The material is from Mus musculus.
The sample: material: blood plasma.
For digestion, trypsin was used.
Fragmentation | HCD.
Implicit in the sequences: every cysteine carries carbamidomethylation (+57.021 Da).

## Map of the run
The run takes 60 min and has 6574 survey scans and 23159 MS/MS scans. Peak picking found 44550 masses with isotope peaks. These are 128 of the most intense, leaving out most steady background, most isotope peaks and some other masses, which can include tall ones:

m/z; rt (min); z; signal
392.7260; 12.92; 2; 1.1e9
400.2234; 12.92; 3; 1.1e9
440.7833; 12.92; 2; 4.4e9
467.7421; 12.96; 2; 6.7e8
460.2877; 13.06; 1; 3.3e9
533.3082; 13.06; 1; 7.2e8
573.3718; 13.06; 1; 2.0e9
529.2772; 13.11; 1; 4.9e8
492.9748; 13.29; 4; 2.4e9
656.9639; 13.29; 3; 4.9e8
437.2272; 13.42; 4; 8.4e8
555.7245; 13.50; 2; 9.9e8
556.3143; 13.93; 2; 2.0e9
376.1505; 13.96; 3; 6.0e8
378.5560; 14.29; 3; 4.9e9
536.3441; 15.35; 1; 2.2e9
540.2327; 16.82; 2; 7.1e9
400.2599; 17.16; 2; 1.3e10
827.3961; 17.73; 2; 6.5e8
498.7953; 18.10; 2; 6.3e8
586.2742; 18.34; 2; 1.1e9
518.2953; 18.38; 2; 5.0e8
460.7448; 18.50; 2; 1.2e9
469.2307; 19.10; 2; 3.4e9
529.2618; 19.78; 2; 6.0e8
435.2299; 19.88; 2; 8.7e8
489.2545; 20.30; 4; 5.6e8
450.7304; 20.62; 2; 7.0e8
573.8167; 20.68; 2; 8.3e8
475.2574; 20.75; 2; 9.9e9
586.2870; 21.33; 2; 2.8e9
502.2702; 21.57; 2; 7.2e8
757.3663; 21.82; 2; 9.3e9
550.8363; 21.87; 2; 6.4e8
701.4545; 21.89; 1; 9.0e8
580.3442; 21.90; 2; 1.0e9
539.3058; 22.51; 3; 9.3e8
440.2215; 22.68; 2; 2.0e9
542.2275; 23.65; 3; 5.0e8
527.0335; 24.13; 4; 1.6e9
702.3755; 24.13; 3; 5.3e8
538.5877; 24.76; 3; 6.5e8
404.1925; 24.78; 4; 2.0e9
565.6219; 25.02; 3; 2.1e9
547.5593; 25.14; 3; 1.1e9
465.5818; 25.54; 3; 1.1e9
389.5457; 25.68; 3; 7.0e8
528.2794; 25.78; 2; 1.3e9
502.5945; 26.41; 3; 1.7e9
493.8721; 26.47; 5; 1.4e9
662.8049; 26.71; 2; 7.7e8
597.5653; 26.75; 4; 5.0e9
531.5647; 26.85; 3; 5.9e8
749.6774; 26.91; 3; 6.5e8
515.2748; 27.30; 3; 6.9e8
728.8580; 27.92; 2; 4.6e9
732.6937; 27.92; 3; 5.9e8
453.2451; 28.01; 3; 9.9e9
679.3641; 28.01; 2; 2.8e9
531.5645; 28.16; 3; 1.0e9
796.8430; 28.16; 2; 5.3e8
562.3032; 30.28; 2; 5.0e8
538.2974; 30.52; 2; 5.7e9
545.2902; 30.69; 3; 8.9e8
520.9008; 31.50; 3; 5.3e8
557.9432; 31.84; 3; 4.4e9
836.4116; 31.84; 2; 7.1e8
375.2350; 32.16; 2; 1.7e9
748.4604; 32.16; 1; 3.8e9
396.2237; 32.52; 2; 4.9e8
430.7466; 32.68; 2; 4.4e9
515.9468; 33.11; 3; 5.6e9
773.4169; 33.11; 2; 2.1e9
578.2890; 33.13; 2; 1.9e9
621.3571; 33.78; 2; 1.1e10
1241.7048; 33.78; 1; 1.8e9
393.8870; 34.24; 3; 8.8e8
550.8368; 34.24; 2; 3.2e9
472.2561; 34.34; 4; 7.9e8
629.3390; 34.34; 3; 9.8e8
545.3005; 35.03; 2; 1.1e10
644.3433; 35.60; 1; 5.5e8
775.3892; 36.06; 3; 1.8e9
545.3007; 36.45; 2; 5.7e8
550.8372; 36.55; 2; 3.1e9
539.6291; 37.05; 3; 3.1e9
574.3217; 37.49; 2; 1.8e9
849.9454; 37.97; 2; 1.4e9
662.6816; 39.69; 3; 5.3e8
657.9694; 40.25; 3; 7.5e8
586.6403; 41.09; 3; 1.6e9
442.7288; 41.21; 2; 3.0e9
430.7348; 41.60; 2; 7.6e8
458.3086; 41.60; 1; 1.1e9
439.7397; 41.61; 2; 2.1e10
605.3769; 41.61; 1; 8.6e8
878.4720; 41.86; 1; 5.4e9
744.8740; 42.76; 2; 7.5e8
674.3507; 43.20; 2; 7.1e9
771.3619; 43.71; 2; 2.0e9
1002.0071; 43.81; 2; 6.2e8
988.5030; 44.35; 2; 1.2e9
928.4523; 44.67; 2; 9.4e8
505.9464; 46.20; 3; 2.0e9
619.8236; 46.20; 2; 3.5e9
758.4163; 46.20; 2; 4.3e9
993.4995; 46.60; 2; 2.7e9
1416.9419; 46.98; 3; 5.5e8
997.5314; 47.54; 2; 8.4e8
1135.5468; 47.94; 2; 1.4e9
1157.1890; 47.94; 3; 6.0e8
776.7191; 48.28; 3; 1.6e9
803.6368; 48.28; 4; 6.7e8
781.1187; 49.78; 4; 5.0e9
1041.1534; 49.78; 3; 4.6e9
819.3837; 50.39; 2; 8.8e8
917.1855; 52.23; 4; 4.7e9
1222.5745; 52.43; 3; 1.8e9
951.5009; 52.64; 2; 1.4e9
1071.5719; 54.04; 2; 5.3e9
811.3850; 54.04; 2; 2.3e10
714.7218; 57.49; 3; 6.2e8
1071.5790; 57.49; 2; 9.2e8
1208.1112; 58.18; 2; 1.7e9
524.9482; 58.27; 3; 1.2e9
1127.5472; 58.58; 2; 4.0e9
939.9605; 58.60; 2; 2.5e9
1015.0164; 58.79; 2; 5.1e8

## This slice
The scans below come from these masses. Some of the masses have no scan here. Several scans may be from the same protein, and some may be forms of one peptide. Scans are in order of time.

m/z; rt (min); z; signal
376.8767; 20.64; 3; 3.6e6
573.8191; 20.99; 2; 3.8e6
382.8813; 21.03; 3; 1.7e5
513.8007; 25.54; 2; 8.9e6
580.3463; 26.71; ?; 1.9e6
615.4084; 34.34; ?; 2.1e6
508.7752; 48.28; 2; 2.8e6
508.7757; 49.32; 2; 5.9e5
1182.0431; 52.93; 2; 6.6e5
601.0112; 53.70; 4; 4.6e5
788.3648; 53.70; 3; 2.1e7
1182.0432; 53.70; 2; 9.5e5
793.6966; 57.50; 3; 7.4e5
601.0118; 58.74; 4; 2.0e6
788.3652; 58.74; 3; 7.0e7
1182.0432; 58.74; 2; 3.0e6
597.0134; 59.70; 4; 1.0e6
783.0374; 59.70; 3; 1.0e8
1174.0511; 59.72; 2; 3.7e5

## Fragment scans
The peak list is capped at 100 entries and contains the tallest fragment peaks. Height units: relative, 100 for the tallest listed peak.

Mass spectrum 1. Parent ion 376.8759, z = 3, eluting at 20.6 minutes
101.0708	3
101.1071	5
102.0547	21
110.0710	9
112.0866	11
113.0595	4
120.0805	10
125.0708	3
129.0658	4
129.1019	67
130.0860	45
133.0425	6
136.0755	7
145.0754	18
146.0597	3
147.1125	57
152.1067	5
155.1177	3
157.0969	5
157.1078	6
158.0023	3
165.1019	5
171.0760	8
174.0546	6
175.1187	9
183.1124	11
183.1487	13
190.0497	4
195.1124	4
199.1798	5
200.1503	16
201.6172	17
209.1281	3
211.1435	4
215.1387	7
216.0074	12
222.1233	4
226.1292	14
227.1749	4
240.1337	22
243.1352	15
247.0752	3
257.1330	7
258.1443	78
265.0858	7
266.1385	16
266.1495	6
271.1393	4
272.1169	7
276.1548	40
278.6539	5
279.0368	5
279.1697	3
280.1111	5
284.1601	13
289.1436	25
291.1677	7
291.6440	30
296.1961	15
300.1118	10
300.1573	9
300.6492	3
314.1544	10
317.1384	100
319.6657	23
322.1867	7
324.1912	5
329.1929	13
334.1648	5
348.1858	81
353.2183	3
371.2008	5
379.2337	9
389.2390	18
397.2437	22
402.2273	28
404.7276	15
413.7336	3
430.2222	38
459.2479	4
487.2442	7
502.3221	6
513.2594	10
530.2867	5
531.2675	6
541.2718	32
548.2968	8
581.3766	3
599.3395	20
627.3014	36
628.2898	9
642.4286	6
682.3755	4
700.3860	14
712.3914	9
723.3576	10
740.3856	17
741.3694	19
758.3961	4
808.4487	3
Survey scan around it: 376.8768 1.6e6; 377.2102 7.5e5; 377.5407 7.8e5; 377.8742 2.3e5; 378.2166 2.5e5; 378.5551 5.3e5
Peak labels: none made
Best candidate: unidentified

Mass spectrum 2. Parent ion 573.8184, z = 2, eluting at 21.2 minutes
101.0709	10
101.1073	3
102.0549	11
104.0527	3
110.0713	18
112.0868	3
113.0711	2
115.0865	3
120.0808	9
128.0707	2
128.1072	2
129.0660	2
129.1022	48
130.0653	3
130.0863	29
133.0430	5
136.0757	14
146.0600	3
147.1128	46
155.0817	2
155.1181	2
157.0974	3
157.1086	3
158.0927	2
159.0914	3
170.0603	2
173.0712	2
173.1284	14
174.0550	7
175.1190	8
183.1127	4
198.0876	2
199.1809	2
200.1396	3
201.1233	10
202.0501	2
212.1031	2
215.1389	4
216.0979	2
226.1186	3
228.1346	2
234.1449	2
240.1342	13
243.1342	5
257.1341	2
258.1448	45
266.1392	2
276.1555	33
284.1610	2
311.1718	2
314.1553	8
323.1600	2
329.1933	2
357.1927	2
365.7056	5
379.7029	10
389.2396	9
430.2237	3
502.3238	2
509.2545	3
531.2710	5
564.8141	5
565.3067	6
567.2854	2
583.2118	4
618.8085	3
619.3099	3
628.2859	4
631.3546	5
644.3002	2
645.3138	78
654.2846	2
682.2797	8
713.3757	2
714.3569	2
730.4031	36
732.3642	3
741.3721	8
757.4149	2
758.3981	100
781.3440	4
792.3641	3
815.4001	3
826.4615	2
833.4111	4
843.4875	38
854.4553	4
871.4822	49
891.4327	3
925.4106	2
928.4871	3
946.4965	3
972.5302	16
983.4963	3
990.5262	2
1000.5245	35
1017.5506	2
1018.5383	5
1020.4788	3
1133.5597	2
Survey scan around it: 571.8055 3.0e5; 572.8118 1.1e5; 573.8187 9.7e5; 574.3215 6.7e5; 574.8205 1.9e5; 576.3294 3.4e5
Peak labels:
y1 +K	147.1128
y2 +E	276.1555
y3 +I	389.2396
y4 +L	502.3238
y8	990.5262
b3 +RCL	430.2237
b4 +T	531.2710
b4^2	266.1392
b5 +N	645.3138
b5^2	323.1600
b6 +L	758.3981
b6^2	379.7029
b7 +I	871.4822
b8 +E	1000.5245
y1-18	129.1022
y1-17	130.0863
y2-18	258.1448
b4-18^2	257.1341
b5-17	628.2859
b5-18^2	314.1553
b6-17	741.3721
b7-17	854.4553
b8-17	983.4963
a6	730.4031
a7	843.4875
a8	972.5302
parent-18^2	564.8141
parent-17^2	565.3067
int TN-18	198.0876
int NL-28	200.1396
int LT	215.1389
int TN	216.0979
int NL	228.1346
int IE	243.1342
imm(K)	101.1073
imm(E)	102.0549
imm(R-17)	112.0868
imm(C(cam))	133.0430
Best candidate: RCLTNLIEK
Chance of being right: 0.99
Protein: Complement C2 (Gm20547, B8JJN0)

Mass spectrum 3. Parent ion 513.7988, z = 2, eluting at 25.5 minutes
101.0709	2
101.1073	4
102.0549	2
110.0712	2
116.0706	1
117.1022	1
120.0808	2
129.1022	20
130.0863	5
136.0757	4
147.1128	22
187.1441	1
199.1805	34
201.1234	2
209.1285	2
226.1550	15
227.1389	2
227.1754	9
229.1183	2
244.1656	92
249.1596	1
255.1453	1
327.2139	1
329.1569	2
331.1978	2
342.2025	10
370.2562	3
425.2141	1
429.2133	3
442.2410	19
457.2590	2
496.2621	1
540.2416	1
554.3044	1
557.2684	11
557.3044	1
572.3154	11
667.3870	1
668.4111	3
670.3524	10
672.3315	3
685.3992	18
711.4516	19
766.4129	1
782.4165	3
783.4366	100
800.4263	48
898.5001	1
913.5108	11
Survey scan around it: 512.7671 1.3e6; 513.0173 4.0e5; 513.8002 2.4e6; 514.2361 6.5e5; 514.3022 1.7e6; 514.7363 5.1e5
Peak labels:
y1 +K	147.1128
y2 +P	244.1656
y5 +GRD	572.3154
y6 +I	685.3992
y7 +D	800.4263
y8 +L	913.5108
y8^2	457.2590
b2 +LL	227.1754
b3 +D	342.2025
b6 +IGR	668.4111
b7 +D	783.4366
y1-18	129.1022
y1-17	130.0863
y2-18	226.1550
y2-17	227.1389
y5-18	554.3044
y6-18	667.3870
y7-18	782.4165
b7-17	766.4129
a2	199.1805
int LD-28	201.1234
int LD	229.1183
int IGR	327.2139
int GRD	329.1569
int DIGR	442.2410
imm(K)	101.1073
Best candidate: LLDIGRDPK
Chance of being right: 0.99
Protein: Complement C2 (Gm20547, B8JJN0)

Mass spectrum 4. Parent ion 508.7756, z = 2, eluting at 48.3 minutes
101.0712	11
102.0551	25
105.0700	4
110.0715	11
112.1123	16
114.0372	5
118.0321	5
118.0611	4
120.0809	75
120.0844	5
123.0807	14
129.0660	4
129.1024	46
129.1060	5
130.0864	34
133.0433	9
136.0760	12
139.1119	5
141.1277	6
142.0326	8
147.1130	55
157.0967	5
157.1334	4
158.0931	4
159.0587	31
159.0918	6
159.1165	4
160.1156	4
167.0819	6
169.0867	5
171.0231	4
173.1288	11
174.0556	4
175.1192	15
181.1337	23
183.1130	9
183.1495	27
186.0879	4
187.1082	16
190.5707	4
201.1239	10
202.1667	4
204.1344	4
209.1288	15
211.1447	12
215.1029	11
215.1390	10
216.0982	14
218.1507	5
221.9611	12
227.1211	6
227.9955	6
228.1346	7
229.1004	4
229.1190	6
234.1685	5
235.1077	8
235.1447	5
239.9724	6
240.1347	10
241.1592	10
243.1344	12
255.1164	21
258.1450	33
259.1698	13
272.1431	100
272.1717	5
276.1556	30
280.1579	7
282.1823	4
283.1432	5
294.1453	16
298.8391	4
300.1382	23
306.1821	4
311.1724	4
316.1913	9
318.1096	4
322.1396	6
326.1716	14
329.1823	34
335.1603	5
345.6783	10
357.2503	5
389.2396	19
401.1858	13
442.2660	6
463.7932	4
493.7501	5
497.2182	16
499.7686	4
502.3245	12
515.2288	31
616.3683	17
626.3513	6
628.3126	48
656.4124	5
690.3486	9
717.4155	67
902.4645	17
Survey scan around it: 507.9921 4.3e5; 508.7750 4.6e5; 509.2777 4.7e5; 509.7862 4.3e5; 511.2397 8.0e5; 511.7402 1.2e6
Compared with scan 2, the neutral mass is about 130.09 Da lighter. Recurring here: scan 2's y1, y2, y3 and y4. Shifted by that mass: that scan's b3 to 300.1382 (b2 here), b4 to 401.1858 (b3 here), b5 to 515.2288 (b4 here), b6 to 628.3126 (b5 here).
Peak labels:
y1 +K	147.1130
y2 +E	276.1556
y3 +I	389.2396
y4 +L	502.3245
y5 +N	616.3683
y6 +T	717.4155
b2 +(+26.02)-CL	300.1382
b3 +T	401.1858
b4 +N	515.2288
b5 +L	628.3126
y1-18	129.1024
y1-17	130.0864
y2-18	258.1450
b4-18	497.2182
a1	159.0587
a2	272.1431
parent-18^2	499.7686
int LTN-18	311.1724
int LTN	329.1823
int LTNL	442.2660
imm(E)	102.0551
imm(C(cam))	133.0433
Best candidate: (+26.02)-CLTNLIEK
Chance of being right: 0.90
Protein: Complement C2 (Gm20547, B8JJN0)

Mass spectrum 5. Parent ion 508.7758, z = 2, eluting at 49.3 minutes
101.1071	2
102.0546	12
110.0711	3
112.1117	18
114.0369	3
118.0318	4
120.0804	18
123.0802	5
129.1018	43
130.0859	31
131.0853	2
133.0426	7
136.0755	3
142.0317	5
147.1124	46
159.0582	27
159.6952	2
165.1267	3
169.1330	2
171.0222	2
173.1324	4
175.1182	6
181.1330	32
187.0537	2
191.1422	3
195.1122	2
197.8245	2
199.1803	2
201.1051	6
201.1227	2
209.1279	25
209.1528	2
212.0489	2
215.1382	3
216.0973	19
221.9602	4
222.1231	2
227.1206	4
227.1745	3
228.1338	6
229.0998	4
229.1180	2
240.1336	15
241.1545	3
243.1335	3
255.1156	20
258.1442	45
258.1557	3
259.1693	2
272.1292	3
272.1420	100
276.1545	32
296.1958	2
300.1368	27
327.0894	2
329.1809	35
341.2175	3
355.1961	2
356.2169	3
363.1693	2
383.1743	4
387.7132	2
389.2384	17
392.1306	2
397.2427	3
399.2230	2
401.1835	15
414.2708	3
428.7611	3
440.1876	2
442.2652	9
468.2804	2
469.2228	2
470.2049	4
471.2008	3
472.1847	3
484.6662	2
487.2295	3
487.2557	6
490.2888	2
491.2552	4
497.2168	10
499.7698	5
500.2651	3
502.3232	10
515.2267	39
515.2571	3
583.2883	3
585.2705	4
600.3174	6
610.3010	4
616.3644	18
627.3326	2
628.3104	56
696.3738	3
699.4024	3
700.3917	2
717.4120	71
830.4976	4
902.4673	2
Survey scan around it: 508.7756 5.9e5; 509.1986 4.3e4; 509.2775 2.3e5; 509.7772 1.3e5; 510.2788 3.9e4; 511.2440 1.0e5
Same precursor as scan 4. Recurring here: that scan's b4, b5, y1, y2, y3, y4, y5 and y6.
Peak labels:
y1 +K	147.1124
y2 +E	276.1545
y3 +I	389.2384
y4 +L	502.3232
y5 +N	616.3644
y6 +T	717.4120
y7 +L	830.4976
b1 +(+26.02)-C	187.0537
b2 +L	300.1368
b3 +T	401.1835
b4 +N	515.2267
b5 +L	628.3104
y1-18	129.1018
y1-17	130.0859
y2-18	258.1442
y6-18	699.4024
y6-17	700.3917
b3-18	383.1743
b4-18	497.2168
b5-18	610.3010
a1	159.0582
a2	272.1420
a4	487.2295
a5	600.3174
parent-18^2	499.7698
parent-17^2	500.2651
int LI-28	199.1803
int LT	215.1382
int TN	216.0973
int LI	227.1745
int NL	228.1338
int IE	243.1335
int LTN	329.1809
int NLI	341.2175
int LIE	356.2169
int LTNL	442.2652
imm(K)	101.1071
imm(E)	102.0546
imm(C(cam))	133.0426
Best candidate: (+26.02)-CLTNLIEK
Chance of being right: 0.90
Protein: Complement C2 (Gm20547, B8JJN0)

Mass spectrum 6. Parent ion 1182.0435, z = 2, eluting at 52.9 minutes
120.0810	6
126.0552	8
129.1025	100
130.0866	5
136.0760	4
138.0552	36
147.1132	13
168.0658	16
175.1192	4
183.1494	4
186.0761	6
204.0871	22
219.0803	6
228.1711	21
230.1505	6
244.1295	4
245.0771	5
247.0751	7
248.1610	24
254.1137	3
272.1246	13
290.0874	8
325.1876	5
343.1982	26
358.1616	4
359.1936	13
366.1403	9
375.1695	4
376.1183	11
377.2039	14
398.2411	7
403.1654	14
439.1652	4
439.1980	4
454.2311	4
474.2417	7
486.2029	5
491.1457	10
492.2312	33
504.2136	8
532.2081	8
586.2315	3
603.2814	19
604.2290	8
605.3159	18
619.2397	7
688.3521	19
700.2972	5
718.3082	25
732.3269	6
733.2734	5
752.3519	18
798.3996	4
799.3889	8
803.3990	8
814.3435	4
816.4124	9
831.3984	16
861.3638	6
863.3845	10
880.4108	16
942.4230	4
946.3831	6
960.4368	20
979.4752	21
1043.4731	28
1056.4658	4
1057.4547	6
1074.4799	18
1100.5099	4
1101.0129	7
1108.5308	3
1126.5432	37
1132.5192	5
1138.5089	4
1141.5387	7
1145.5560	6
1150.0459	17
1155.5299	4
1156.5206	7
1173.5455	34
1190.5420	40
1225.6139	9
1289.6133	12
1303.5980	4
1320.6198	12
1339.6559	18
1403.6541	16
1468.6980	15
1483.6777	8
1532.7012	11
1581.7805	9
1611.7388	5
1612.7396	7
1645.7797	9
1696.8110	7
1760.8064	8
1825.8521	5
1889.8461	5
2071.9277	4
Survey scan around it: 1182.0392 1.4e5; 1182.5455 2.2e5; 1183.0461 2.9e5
Peak labels:
y1 +K	147.1132
y2 +T	248.1610
y3 +E	377.2039
y4 +D	492.2312
y5 +I	605.3159
y6 +M(+15.99)	752.3519
y7 +Q	880.4108
y8 +Y	1043.4731
y9 +F	1190.5420
y10 +V	1289.6133
y11 +N	1403.6541
y12 +E	1532.7012
y13 +L	1645.7797
y14 +D	1760.8064
y15 +E	1889.8461
y18^2 +KDM	1132.5192
b2 +VK	228.1711
b3 +D	343.1982
b4 +M	474.2417
b5 +E	603.2814
b6 +D	718.3082
b7 +L	831.3984
b8 +E	960.4368
b9 +N	1074.4799
b10 +V	1173.5455
b11 +F	1320.6198
b12 +Y	1483.6777
b13 +Q	1611.7388
y1-18	129.1025
y1-17	130.0866
y2-18	230.1505
y3-18	359.1936
y6-64	688.3521
y7-64	816.4124
y7-17	863.3845
y8-64	979.4752
y9-64	1126.5432
y10-64	1225.6139
y11-64	1339.6559
y12-64	1468.6980
y13-64	1581.7805
y14-64	1696.8110
y15-64	1825.8521
y17-64	2071.9277
y18-64^2	1100.5099
b3-18	325.1876
b6-18	700.2972
b8-18	942.4230
b9-18	1056.4658
b9-17	1057.4547
b10-18	1155.5299
b10-17	1156.5206
b11-17	1303.5980
a7	803.3990
a10	1145.5560
parent-64^2	1150.0459
int DM-28	219.0803
int KD	244.1295
int ED	245.0771
int DM	247.0751
int EDL	358.1616
int KDM	375.1695
int DME	376.1183
int YQM(+15.99)	439.1652
int FYQ	439.1980
int DMED	491.1457
int KDME	504.2136
int FYQM(+15.99)	586.2315
imm(F)	120.0810
imm(Y)	136.0760
y18-64^2 M+1	1101.0129
b13 M+1	1612.7396
Best candidate: VKDMEDLENVFYQM(+15.99)IDETK
Chance of being right: 0.99
Protein: Complement C2 (Gm20547, B8JJN0)

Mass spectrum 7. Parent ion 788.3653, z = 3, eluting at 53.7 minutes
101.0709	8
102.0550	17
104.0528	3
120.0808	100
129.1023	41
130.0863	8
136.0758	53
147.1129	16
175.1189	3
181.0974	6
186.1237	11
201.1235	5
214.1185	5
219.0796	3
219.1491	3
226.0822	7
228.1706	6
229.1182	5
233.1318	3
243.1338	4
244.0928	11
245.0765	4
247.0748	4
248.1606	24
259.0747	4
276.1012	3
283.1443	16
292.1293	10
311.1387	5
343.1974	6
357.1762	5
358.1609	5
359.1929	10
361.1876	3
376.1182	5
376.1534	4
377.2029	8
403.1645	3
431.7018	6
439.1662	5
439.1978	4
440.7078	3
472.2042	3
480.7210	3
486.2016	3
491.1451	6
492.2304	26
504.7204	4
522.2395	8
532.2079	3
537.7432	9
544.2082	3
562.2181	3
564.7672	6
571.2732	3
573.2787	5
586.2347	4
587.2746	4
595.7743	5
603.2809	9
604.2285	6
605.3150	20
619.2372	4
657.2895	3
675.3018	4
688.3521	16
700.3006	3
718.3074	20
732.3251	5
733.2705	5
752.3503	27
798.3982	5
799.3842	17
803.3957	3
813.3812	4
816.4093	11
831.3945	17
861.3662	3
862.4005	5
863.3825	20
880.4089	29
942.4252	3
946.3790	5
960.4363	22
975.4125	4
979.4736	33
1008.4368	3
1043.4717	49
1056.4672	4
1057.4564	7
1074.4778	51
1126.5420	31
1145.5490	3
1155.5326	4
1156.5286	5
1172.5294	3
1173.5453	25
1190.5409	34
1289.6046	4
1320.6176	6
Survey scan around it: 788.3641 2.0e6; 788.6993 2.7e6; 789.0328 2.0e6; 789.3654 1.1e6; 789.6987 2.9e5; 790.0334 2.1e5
The same neutral mass as scan 6, in a different charge state. Recurring here: that scan's y3, y4, y5, y6, y7, y8, y9 and y10.
Peak labels:
y1 +K	147.1129
y2 +T	248.1606
y3 +E	377.2029
y4 +D	492.2304
y5 +I	605.3150
y6 +M(+15.99)	752.3503
y7 +Q	880.4089
y7^2	440.7078
y8 +Y	1043.4717
y8^2	522.2395
y9 +F	1190.5409
y9^2	595.7743
y10 +V	1289.6046
b2 +VK	228.1706
b3 +D	343.1974
b5 +ME	603.2809
b6 +D	718.3074
b7 +L	831.3945
b8 +E	960.4363
b8^2	480.7210
b9 +N	1074.4778
b9^2	537.7432
b10 +V	1173.5453
b10^2	587.2746
b11 +F	1320.6176
y1-18	129.1023
y1-17	130.0863
y3-18	359.1929
y6-64	688.3521
y7-64	816.4093
y7-18	862.4005
y7-17	863.3825
y7-18^2	431.7018
y8-64	979.4736
y9-64	1126.5420
y9-18	1172.5294
b6-18	700.3006
b7-18	813.3812
b8-18	942.4252
b8-17^2	472.2042
b9-18	1056.4672
b9-17	1057.4564
b10-18	1155.5326
b10-17	1156.5286
a7	803.3957
a10	1145.5490
int NV-28	186.1237
int DL-28	201.1235
int NV	214.1185
int DM-28	219.0796
int EN-18	226.0822
int DL	229.1182
int LE	243.1338
int EN	244.0928
int ED	245.0765
int DM	247.0748
int QM(+15.99)	276.1012
int FY-28	283.1443
int YQ	292.1293
int FY	311.1387
int LEN	357.1762
int EDL	358.1609
int NVF	361.1876
int DME	376.1182
int M(+15.99)ID	376.1534
int YQM(+15.99)	439.1662
int FYQ	439.1978
int DMED	491.1451
int FYQM(+15.99)	586.2347
imm(Q)	101.0709
imm(E)	102.0550
imm(M)	104.0528
imm(F)	120.0808
imm(Y)	136.0758
Best candidate: VKDMEDLENVFYQM(+15.99)IDETK
Chance of being right: 0.99
Protein: Complement C2 (Gm20547, B8JJN0)

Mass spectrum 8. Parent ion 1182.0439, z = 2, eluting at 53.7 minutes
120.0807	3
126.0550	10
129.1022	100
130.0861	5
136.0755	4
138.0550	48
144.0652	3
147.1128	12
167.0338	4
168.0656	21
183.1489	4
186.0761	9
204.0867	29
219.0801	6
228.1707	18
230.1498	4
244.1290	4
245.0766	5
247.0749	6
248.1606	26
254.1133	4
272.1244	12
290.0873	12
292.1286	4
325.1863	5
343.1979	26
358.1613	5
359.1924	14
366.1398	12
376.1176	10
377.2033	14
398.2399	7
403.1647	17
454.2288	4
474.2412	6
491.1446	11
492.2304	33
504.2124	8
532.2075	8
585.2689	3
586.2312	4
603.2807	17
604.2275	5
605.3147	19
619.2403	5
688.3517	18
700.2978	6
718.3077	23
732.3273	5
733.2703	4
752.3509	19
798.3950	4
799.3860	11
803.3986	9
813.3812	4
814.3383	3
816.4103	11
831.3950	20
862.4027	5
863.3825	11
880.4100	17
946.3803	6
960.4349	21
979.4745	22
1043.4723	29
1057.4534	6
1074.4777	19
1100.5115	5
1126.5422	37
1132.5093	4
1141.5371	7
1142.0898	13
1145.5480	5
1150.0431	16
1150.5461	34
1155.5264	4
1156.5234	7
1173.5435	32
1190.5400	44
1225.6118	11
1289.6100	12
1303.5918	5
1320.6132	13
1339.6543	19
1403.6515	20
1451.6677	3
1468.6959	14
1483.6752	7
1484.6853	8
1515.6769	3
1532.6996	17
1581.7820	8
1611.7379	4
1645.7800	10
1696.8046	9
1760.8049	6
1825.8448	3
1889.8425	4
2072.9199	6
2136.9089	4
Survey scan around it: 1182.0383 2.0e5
The same precursor as scan 6. The peaks in common include scan 6's y9, y10, y11, y12, y13, y14, y15 and y18^2.
Peak labels:
y1 +K	147.1128
y2 +T	248.1606
y3 +E	377.2033
y4 +D	492.2304
y5 +I	605.3147
y6 +M(+15.99)	752.3509
y7 +Q	880.4100
y8 +Y	1043.4723
y9 +F	1190.5400
y10 +V	1289.6100
y11 +N	1403.6515
y12 +E	1532.6996
y13 +L	1645.7800
y14 +D	1760.8049
y15 +E	1889.8425
y18^2 +KDM	1132.5093
b2 +VK	228.1707
b3 +D	343.1979
b4 +M	474.2412
b5 +E	603.2807
b6 +D	718.3077
b7 +L	831.3950
b8 +E	960.4349
b9 +N	1074.4777
b10 +V	1173.5435
b11 +F	1320.6132
b12 +Y	1483.6752
b13 +Q	1611.7379
y1-18	129.1022
y1-17	130.0861
y2-18	230.1498
y3-18	359.1924
y6-64	688.3517
y7-64	816.4103
y7-18	862.4027
y7-17	863.3825
y8-64	979.4745
y9-64	1126.5422
y10-64	1225.6118
y11-64	1339.6543
y12-64	1468.6959
y12-17	1515.6769
y13-64	1581.7820
y14-64	1696.8046
y15-64	1825.8448
y18-64^2	1100.5115
b3-18	325.1863
b5-18	585.2689
b6-18	700.2978
b7-18	813.3812
b9-17	1057.4534
b10-18	1155.5264
b10-17	1156.5234
b11-17	1303.5918
a7	803.3986
a10	1145.5480
parent-64^2	1150.0431
int DM-28	219.0801
int KD	244.1290
int ED	245.0766
int DM	247.0749
int YQ	292.1286
int EDL	358.1613
int DME	376.1176
int DMED	491.1446
int KDME	504.2124
int FYQM(+15.99)	586.2312
imm(F)	120.0807
imm(Y)	136.0755
parent-64^2 M+1	1150.5461
b12 M+1	1484.6853
Best candidate: VKDMEDLENVFYQM(+15.99)IDETK
Chance of being right: 0.99
Protein: Complement C2 (Gm20547, B8JJN0)

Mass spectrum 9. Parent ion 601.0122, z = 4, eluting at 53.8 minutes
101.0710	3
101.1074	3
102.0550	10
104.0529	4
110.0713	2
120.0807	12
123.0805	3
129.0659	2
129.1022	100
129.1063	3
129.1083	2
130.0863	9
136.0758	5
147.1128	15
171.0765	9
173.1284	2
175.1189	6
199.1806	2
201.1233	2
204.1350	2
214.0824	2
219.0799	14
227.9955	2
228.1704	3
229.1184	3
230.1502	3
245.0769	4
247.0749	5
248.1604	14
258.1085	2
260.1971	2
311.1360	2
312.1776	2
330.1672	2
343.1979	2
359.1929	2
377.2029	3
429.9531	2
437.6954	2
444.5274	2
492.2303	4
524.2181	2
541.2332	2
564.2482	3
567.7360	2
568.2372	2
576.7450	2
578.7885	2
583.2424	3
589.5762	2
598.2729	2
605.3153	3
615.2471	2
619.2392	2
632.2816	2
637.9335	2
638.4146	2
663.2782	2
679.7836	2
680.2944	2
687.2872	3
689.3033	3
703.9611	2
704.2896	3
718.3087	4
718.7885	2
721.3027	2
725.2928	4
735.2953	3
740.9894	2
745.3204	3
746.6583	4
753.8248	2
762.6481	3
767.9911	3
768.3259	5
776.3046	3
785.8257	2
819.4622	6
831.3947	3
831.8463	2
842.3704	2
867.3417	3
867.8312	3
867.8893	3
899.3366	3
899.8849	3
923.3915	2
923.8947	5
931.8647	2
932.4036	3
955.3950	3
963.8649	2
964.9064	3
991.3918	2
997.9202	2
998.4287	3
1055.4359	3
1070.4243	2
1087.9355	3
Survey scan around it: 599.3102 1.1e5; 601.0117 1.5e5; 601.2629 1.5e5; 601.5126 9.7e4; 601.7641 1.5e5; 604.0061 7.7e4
Relative to scan 7, the neutral mass is about 37.95 Da heavier. Recurring here: that scan's b3, b6, b7, y1, y2, y3, y4 and y5.
Peak labels:
y1 +K	147.1128
y2 +T	248.1604
y3 +E	377.2029
y4 +D	492.2303
y5 +I	605.3153
y12^2	785.8257
y13^2 +L	842.3704
y14^2 +D	899.8849
y18^3	767.9911
b2 +VK	228.1704
b3 +D	343.1979
b6 +MED	718.3087
b7 +L	831.3947
b11^2	679.7836
y1-18	129.1022
y1-17	130.0863
y2-18	230.1502
y3-18	359.1929
y12-64^2	753.8248
imm(Q)	101.0710
imm(K)	101.1074
imm(E)	102.0550
imm(M)	104.0529
imm(F)	120.0807
imm(Y)	136.0758
y18^3 M+1	768.3259
Best candidate: VKDMEDLENVFYQM(+15.99)IDETK, carrying a calcium ion in place of two protons (+37.947 Da) at an undetermined site
Chance of being right: 0.90
Protein: Complement C2 (Gm20547, B8JJN0)

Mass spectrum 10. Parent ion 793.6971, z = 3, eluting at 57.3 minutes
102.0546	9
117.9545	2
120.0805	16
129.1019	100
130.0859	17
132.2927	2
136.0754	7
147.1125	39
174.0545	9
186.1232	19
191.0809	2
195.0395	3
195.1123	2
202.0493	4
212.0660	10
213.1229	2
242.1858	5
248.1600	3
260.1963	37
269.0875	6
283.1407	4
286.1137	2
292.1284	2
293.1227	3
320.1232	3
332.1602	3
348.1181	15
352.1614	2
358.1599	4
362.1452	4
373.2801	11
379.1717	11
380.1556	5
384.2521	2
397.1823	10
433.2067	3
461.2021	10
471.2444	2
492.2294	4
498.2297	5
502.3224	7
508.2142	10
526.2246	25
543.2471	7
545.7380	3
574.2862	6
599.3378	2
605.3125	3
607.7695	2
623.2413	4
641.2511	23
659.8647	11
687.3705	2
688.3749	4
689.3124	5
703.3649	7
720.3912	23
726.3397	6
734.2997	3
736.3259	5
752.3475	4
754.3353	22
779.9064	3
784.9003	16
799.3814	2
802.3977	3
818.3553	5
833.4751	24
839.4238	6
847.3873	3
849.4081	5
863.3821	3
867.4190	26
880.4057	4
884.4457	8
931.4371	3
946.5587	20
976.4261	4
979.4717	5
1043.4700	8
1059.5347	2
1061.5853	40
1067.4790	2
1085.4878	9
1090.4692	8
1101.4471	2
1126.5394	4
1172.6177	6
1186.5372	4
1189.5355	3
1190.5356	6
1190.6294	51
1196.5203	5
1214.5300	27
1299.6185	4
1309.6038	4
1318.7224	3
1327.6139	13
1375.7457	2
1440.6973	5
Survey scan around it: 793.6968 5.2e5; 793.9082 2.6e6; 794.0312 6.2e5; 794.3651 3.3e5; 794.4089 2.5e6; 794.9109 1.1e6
Against scan 7, this peptide measures about 16.00 Da heavier. Recurring here: that scan's y1, y2, y4, y5, y6, y7, y8 and y9. Shifted by that mass, divided by the ion's charge: scan 7's b6 to 734.2997, b7 to 847.3873, b8 to 976.4261, b9 to 1090.4692, b9^2 to 545.7380.
Peak labels:
y1 +K	147.1125
y2 +T	248.1600
y4 +DE	492.2294
y5 +I	605.3125
y6 +M(+15.99)	752.3475
y7 +Q	880.4057
y8 +Y	1043.4700
y9 +F	1190.5356
b6	734.2997
b7 +L	847.3873
b8 +E	976.4261
b9 +N	1090.4692
b9^2	545.7380
b10 +V	1189.5355
y1-18	129.1019
y1-17	130.0859
y7-17	863.3821
y8-64	979.4717
y9-64	1126.5394
imm(E)	102.0546
imm(F)	120.0805
imm(Y)	136.0754
Best candidate: VKDM(+15.99)EDLENVFYQM(+15.99)IDETK
Chance of being right: 0.90
Protein: Complement C2 (Gm20547, B8JJN0)

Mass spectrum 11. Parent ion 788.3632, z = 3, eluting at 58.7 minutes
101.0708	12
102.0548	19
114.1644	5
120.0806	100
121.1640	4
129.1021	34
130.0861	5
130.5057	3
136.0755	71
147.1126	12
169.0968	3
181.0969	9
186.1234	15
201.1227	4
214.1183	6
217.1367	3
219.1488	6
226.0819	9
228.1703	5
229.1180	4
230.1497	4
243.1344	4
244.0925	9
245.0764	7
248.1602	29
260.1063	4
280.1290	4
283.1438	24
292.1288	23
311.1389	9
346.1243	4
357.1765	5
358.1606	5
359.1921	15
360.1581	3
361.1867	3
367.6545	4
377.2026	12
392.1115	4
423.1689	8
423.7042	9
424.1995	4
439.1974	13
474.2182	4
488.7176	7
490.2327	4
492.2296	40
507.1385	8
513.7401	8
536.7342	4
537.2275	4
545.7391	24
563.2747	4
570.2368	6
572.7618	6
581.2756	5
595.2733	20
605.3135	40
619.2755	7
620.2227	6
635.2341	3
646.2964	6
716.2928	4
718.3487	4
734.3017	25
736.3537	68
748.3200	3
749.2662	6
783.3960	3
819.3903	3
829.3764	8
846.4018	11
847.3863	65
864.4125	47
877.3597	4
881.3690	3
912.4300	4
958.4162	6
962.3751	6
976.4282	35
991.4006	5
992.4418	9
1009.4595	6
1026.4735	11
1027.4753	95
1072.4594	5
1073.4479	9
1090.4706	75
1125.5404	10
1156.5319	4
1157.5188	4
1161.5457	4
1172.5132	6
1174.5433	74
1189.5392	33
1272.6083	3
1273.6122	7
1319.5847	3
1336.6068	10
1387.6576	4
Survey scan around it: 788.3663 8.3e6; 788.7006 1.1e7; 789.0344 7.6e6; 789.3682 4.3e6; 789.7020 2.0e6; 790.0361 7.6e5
Same neutral mass as scan 6, in a different charge state, but 6 min later. A modification may sit on another residue here, which would move the fragments between the two sites. The peaks in common include that scan's b2, y1, y2, y3, y4 and y5.
Peak labels:
y1 +K	147.1126
y2 +T	248.1602
y3 +E	377.2026
y4 +D	492.2296
y5 +I	605.3135
y6 +M	736.3537
y7 +Q	864.4125
y8 +Y	1027.4753
y9 +F	1174.5433
y10 +V	1273.6122
y11 +N	1387.6576
b2 +VK	228.1703
b4 +DM(+15.99)	490.2327
b5 +E	619.2755
b6 +D	734.3017
b6^2	367.6545
b7 +L	847.3863
b7^2	424.1995
b8 +E	976.4282
b8^2	488.7176
b9 +N	1090.4706
b9^2	545.7391
b10 +V	1189.5392
b10^2	595.2733
b11 +F	1336.6068
y1-18	129.1021
y1-17	130.0861
y2-18	230.1497
y3-18	359.1921
y4-18	474.2182
y6-18	718.3487
y7-18	846.4018
y7-18^2	423.7042
y8-18	1009.4595
y9-18	1156.5319
y9-17	1157.5188
b6-18	716.2928
b7-18	829.3764
b8-64	912.4300
b8-18	958.4162
b9-64	1026.4735
b9-18	1072.4594
b9-17	1073.4479
b9-18^2	536.7342
b9-17^2	537.2275
b10-64	1125.5404
b10-17	1172.5132
b11-64	1272.6083
b11-17	1319.5847
a7	819.3903
a10	1161.5457
int NV-28	186.1234
int DL-28	201.1227
int NV	214.1183
int EN-18	226.0819
int DL	229.1180
int LE	243.1344
int EN	244.0925
int ED	245.0764
int QM	260.1063
int FY-28	283.1438
int YQ	292.1288
int FY	311.1389
int DET	346.1243
int LEN	357.1765
int EDL	358.1606
int MID	360.1581
int NVF	361.1867
int DM(+15.99)E	392.1115
int YQM	423.1689
int FYQ	439.1974
int DM(+15.99)ED	507.1385
int FYQM	570.2368
imm(Q)	101.0708
imm(E)	102.0548
imm(F)	120.0806
imm(Y)	136.0755
Best candidate: VKDM(+15.99)EDLENVFYQMIDETK
Chance of being right: 0.99
Protein: Complement C2 (Gm20547, B8JJN0)

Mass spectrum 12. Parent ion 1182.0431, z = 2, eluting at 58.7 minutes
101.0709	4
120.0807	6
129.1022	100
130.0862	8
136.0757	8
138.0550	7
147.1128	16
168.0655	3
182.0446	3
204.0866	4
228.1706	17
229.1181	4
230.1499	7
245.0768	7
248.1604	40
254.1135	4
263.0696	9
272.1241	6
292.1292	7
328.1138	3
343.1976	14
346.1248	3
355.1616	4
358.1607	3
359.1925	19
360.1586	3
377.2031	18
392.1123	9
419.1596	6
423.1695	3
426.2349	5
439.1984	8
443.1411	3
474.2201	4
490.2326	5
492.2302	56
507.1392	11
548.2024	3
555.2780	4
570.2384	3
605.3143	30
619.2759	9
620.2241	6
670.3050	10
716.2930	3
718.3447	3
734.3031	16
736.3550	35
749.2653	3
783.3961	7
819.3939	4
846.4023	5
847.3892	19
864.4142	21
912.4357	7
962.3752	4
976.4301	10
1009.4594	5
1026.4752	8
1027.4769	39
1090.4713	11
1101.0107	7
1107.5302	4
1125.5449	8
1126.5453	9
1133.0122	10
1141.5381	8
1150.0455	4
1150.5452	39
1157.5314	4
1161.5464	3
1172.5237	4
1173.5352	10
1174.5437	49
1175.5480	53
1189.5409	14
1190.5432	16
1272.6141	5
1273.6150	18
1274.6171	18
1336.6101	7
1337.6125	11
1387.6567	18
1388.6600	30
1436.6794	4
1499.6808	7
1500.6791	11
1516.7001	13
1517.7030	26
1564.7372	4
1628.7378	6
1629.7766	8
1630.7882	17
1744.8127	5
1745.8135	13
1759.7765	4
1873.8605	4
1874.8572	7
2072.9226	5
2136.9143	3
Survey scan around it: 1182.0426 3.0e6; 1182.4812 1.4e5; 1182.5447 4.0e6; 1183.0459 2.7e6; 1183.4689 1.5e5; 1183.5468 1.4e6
The same precursor as scan 6, but 6 min later. A modification may sit on another residue here, which would move the fragments between the two sites. The peaks in common include scan 6's b2, b3, y1, y2, y3, y4 and y5.
Peak labels:
y1 +K	147.1128
y2 +T	248.1604
y3 +E	377.2031
y4 +D	492.2302
y5 +I	605.3143
y6 +M	736.3550
y7 +Q	864.4142
y8 +Y	1027.4769
y9 +F	1174.5437
y10 +V	1273.6150
y11 +N	1387.6567
y12 +E	1516.7001
y13 +L	1629.7766
y14 +D	1744.8127
y15 +E	1873.8605
b2 +VK	228.1706
b3 +D	343.1976
b4 +M(+15.99)	490.2326
b5 +E	619.2759
b6 +D	734.3031
b7 +L	847.3892
b8 +E	976.4301
b9 +N	1090.4713
b10 +V	1189.5409
b11 +F	1336.6101
b12 +Y	1499.6808
y1-18	129.1022
y1-17	130.0862
y2-18	230.1499
y3-18	359.1925
y4-18	474.2201
y6-18	718.3447
y7-18	846.4023
y8-18	1009.4594
b4-64	426.2349
b5-64	555.2780
b6-64	670.3050
b6-18	716.2930
b8-64	912.4357
b9-64	1026.4752
b10-64	1125.5449
b10-17	1172.5237
b11-64	1272.6141
a7	819.3939
a10	1161.5464
parent-64^2	1150.0455
parent-17^2	1173.5352
int DL	229.1181
int ED	245.0768
int DM(+15.99)	263.0696
int YQ	292.1292
int DET-18	328.1138
int DET	346.1248
int EDL	358.1607
int MID	360.1586
int DM(+15.99)E	392.1123
int YQM	423.1695
int FYQ	439.1984
int DM(+15.99)ED	507.1392
int FYQM	570.2384
imm(Q)	101.0709
imm(F)	120.0807
imm(Y)	136.0757
b10-64 M+1	1126.5453
y9 M+1	1175.5480
b10 M+1	1190.5432
y10 M+1	1274.6171
b11 M+1	1337.6125
y11 M+1	1388.6600
b12 M+1	1500.6791
y15 M+1	1874.8572
Best candidate: VKDM(+15.99)EDLENVFYQMIDETK
Chance of being right: 0.99
Protein: Complement C2 (Gm20547, B8JJN0)

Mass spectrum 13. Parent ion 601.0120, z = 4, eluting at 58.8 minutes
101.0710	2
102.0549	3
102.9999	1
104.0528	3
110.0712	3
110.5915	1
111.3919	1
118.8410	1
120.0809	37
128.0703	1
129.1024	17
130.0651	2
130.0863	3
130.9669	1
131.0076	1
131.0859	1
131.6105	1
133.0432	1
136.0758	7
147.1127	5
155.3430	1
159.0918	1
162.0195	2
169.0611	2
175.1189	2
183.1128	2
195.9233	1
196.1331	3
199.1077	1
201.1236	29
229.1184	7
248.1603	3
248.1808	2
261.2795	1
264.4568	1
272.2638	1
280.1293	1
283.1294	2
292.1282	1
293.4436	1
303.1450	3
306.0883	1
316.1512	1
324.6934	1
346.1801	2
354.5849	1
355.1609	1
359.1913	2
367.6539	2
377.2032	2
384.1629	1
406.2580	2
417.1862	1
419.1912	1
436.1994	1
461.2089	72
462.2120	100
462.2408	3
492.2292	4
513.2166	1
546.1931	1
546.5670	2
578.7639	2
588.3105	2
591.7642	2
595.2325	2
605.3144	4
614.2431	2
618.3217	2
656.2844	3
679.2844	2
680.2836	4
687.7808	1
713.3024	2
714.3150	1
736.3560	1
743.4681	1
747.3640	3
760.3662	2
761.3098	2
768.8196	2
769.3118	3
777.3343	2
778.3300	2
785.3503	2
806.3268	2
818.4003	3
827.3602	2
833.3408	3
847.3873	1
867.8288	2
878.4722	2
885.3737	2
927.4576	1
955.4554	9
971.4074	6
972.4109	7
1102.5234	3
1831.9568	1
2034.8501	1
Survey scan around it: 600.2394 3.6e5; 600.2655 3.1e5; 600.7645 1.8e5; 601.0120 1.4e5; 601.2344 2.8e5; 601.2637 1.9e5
Peak labels: none made
Best candidate: unknown

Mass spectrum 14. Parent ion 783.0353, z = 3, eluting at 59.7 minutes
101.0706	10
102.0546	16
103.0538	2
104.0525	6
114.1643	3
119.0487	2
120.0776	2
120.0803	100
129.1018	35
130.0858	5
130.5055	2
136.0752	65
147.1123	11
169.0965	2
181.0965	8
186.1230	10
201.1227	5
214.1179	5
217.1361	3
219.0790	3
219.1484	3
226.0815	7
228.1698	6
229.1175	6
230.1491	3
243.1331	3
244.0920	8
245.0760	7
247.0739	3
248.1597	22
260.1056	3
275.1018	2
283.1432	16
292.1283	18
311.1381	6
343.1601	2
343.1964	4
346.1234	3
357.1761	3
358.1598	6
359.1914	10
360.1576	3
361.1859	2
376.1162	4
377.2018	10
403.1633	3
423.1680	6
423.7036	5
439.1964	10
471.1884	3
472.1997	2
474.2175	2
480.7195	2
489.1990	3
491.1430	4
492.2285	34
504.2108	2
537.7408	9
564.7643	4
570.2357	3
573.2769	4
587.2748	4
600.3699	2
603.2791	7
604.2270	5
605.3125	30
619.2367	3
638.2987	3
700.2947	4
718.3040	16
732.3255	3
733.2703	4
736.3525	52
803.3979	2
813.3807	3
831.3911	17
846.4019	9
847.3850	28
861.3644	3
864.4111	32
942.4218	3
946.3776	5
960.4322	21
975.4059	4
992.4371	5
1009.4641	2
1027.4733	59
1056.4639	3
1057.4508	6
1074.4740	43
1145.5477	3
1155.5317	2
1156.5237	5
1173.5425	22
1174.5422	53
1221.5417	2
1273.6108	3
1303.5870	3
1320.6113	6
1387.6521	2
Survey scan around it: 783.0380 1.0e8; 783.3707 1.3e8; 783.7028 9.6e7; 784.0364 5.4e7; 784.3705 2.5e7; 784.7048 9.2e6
Compared with scan 11, this peptide measures about 15.98 Da lighter. Recurring here: scan 11's y4, y5, y6, y7, y8, y9, y10 and y11. Moved by the same mass, divided by the ion's charge: that scan's b5 to 603.2791, b6 to 718.3040, b7 to 831.3911, b8 to 960.4322, b8^2 to 480.7195.
Peak labels:
y1 +K	147.1123
y2 +T	248.1597
y3 +E	377.2018
y4 +D	492.2285
y5 +I	605.3125
y6 +M	736.3525
y7 +Q	864.4111
y8 +Y	1027.4733
y9 +F	1174.5422
y10 +V	1273.6108
y11 +N	1387.6521
b2 +VK	228.1698
b3 +D	343.1964
b5 +ME	603.2791
b6 +D	718.3040
b7 +L	831.3911
b8 +E	960.4322
b8^2	480.7195
b9 +N	1074.4740
b9^2	537.7408
b10 +V	1173.5425
b10^2	587.2748
b11 +F	1320.6113
y1-18	129.1018
y1-17	130.0858
y2-18	230.1491
y3-18	359.1914
y4-18	474.2175
y7-18	846.4019
y7-17	847.3850
y7-18^2	423.7036
y8-18	1009.4641
b6-18	700.2947
b7-18	813.3807
b8-18	942.4218
b9-18	1056.4639
b9-17	1057.4508
b10-18	1155.5317
b10-17	1156.5237
b11-17	1303.5870
a7	803.3979
a10	1145.5477
int NV-28	186.1230
int DL-28	201.1227
int NV	214.1179
int DM-28	219.0790
int EN-18	226.0815
int DL	229.1175
int LE	243.1331
int EN	244.0920
int ED	245.0760
int DM	247.0739
int QM	260.1056
int FY-28	283.1432
int YQ	292.1283
int FY	311.1381
int ENV	343.1601
int DET	346.1234
int LEN	357.1761
int EDL	358.1598
int MID	360.1576
int NVF	361.1859
int DME	376.1162
int YQM	423.1680
int FYQ	439.1964
int DLEN	472.1997
int MEDL	489.1990
int DMED	491.1430
int KDME	504.2108
int FYQM	570.2357
imm(Q)	101.0706
imm(E)	102.0546
imm(M)	104.0525
imm(F)	120.0803
imm(Y)	136.0752
Best candidate: VKDMEDLENVFYQMIDETK
Chance of being right: 0.99
Protein: Complement C2 (Gm20547, B8JJN0)

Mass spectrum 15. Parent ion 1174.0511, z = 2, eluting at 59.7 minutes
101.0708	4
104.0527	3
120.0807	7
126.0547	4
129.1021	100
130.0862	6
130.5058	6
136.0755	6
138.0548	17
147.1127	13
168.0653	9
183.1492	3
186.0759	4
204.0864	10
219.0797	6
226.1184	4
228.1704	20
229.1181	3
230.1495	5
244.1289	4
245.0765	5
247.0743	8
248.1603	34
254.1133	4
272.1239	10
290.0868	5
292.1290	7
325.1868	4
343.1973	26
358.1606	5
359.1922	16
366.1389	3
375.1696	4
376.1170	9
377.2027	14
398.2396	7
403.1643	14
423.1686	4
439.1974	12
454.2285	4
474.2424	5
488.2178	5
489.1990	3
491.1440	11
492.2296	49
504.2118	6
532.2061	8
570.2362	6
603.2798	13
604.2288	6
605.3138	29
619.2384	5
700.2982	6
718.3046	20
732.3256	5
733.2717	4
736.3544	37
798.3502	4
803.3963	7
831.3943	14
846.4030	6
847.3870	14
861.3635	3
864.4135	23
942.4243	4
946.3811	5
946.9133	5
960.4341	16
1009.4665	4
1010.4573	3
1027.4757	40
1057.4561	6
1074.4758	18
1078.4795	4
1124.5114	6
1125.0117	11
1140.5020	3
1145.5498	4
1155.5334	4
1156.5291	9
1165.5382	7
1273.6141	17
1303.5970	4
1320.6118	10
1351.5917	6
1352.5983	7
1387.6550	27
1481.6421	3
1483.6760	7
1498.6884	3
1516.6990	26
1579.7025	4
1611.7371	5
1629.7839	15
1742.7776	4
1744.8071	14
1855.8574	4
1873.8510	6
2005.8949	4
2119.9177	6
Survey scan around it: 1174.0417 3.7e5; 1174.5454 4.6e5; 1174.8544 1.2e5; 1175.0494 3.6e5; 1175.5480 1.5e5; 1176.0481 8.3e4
Same neutral mass as scan 14, in a different charge state and at about the same time. Shared peaks include that scan's y3, y4, y5, y6, y7, y8, y10 and y11.
Peak labels:
y1 +K	147.1127
y2 +T	248.1603
y3 +E	377.2027
y4 +D	492.2296
y5 +I	605.3138
y6 +M	736.3544
y7 +Q	864.4135
y8 +Y	1027.4757
y10 +VF	1273.6141
y11 +N	1387.6550
y12 +E	1516.6990
y13 +L	1629.7839
y14 +D	1744.8071
y15 +E	1873.8510
y17 +DM	2119.9177
y18^2 +K	1124.5114
b2 +VK	228.1704
b3 +D	343.1973
b4 +M	474.2424
b5 +E	603.2798
b6 +D	718.3046
b7 +L	831.3943
b8 +E	960.4341
b9 +N	1074.4758
b11 +VF	1320.6118
b12 +Y	1483.6760
b13 +Q	1611.7371
b14 +M	1742.7776
b15 +I	1855.8574
y1-18	129.1021
y1-17	130.0862
y2-18	230.1495
y3-18	359.1922
y7-18	846.4030
y7-17	847.3870
y8-18	1009.4665
y8-17	1010.4573
y12-18	1498.6884
b3-18	325.1868
b6-18	700.2982
b8-18	942.4243
b9-17	1057.4561
b10-18	1155.5334
b11-17	1303.5970
a7	803.3963
parent-17^2	1165.5382
int DM-28	219.0797
int DL	229.1181
int KD	244.1289
int ED	245.0765
int DM	247.0743
int YQ	292.1290
int EDL	358.1606
int KDM	375.1696
int DME	376.1170
int YQM	423.1686
int FYQ	439.1974
int QMID	488.2178
int MEDL	489.1990
int DMED	491.1440
int KDME	504.2118
int FYQM	570.2362
imm(Q)	101.0708
imm(M)	104.0527
imm(F)	120.0807
imm(Y)	136.0755
y18^2 M+1	1125.0117
Best candidate: VKDMEDLENVFYQMIDETK
Chance of being right: 0.99
Protein: Complement C2 (Gm20547, B8JJN0)

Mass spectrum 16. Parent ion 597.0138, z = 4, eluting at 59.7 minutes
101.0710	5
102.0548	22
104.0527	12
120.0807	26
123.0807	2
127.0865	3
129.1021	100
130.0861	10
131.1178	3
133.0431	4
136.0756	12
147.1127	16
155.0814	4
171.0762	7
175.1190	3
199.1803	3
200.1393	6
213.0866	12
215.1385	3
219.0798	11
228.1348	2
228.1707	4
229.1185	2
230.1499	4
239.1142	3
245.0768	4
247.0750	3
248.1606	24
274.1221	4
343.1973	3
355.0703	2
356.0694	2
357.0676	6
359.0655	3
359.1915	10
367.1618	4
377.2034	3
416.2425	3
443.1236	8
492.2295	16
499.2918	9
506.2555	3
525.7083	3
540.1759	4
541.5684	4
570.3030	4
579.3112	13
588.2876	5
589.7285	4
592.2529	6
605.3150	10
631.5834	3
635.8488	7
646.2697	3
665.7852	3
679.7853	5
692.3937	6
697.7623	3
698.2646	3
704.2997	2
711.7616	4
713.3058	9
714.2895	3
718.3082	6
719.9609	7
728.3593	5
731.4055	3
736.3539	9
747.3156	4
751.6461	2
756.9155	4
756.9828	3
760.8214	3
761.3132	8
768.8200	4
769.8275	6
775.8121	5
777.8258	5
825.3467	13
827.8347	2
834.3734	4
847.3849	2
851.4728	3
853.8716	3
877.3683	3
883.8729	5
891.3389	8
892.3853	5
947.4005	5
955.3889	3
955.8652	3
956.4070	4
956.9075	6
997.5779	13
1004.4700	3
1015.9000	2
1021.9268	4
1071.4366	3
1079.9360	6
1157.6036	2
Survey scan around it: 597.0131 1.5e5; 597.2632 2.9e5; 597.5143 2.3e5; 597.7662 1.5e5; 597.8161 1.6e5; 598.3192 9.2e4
Relative to scan 9, this peptide measures about 15.99 Da lighter. Shared peaks include scan 9's b3, b6, b11^2, y1, y2, y3, y4 and y5. Moved by the same mass, divided by the ion's charge: scan 9's y12^2 to 777.8258, y13^2 to 834.3734.
Peak labels:
y1 +K	147.1127
y2 +T	248.1606
y3 +E	377.2034
y4 +D	492.2295
y5 +I	605.3150
y6 +M	736.3539
y12^2	777.8258
y13^2 +L	834.3734
y15^2 +ED	956.4070
y16^2 +M	1021.9268
b2 +VK	228.1707
b3 +D	343.1973
b6 +MED	718.3082
b11^2	679.7853
b12^2 +Y	761.3132
b13^2 +Q	825.3467
b15^2 +MI	947.4005
y1-18	129.1021
y1-17	130.0861
y2-18	230.1499
y3-18	359.1915
y5-17	588.2876
y7-17	847.3849
y12-18^2	768.8200
imm(Q)	101.0710
imm(E)	102.0548
imm(M)	104.0527
imm(F)	120.0807
imm(Y)	136.0756
y15^2 M+1	956.9075
Best candidate: VKDMEDLENVFYQMIDETK + a calcium ion in place of two protons (+37.947 Da) (site open)
Chance of being right: 0.90
Protein: Complement C2 (Gm20547, B8JJN0)

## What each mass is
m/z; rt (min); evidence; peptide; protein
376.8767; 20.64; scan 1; unassigned; -
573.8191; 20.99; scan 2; RCLTNLIEK; Complement C2 (B8JJN0)
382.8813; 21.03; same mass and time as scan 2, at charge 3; RCLTNLIEK; Complement C2 (B8JJN0)
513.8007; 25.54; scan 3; LLDIGRDPK; Complement C2 (B8JJN0)
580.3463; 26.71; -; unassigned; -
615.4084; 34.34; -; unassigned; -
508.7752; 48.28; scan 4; (+26.02)-CLTNLIEK; Complement C2 (B8JJN0)
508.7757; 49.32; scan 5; (+26.02)-CLTNLIEK; Complement C2 (B8JJN0)
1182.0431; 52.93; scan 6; VKDMEDLENVFYQM(+15.99)IDETK; Complement C2 (B8JJN0)
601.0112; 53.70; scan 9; VKDMEDLENVFYQM(+15.99)IDETK + a calcium ion in place of two protons (+37.947 Da) (site open); Complement C2 (B8JJN0)
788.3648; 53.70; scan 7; VKDMEDLENVFYQM(+15.99)IDETK; Complement C2 (B8JJN0)
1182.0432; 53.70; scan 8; VKDMEDLENVFYQM(+15.99)IDETK; Complement C2 (B8JJN0)
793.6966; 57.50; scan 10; VKDM(+15.99)EDLENVFYQM(+15.99)IDETK; Complement C2 (B8JJN0)
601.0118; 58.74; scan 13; unassigned; -
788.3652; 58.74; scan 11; VKDM(+15.99)EDLENVFYQMIDETK; Complement C2 (B8JJN0)
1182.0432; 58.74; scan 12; VKDM(+15.99)EDLENVFYQMIDETK; Complement C2 (B8JJN0)
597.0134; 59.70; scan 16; VKDMEDLENVFYQMIDETK with a calcium ion in place of two protons (+37.947 Da); the site is not settled; Complement C2 (B8JJN0)
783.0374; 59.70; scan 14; VKDMEDLENVFYQMIDETK; Complement C2 (B8JJN0)
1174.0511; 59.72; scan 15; VKDMEDLENVFYQMIDETK; Complement C2 (B8JJN0)

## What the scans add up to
- Scans 2, 3, 4, 5, 6, 7, 8, 9, 10, 11, 12, 14, 15 and 16: 4 peptides of Complement C2 (Gm20547, B8JJN0). These scans cover residues 803-811, 920-928 and 967-985 of its 1276 residues.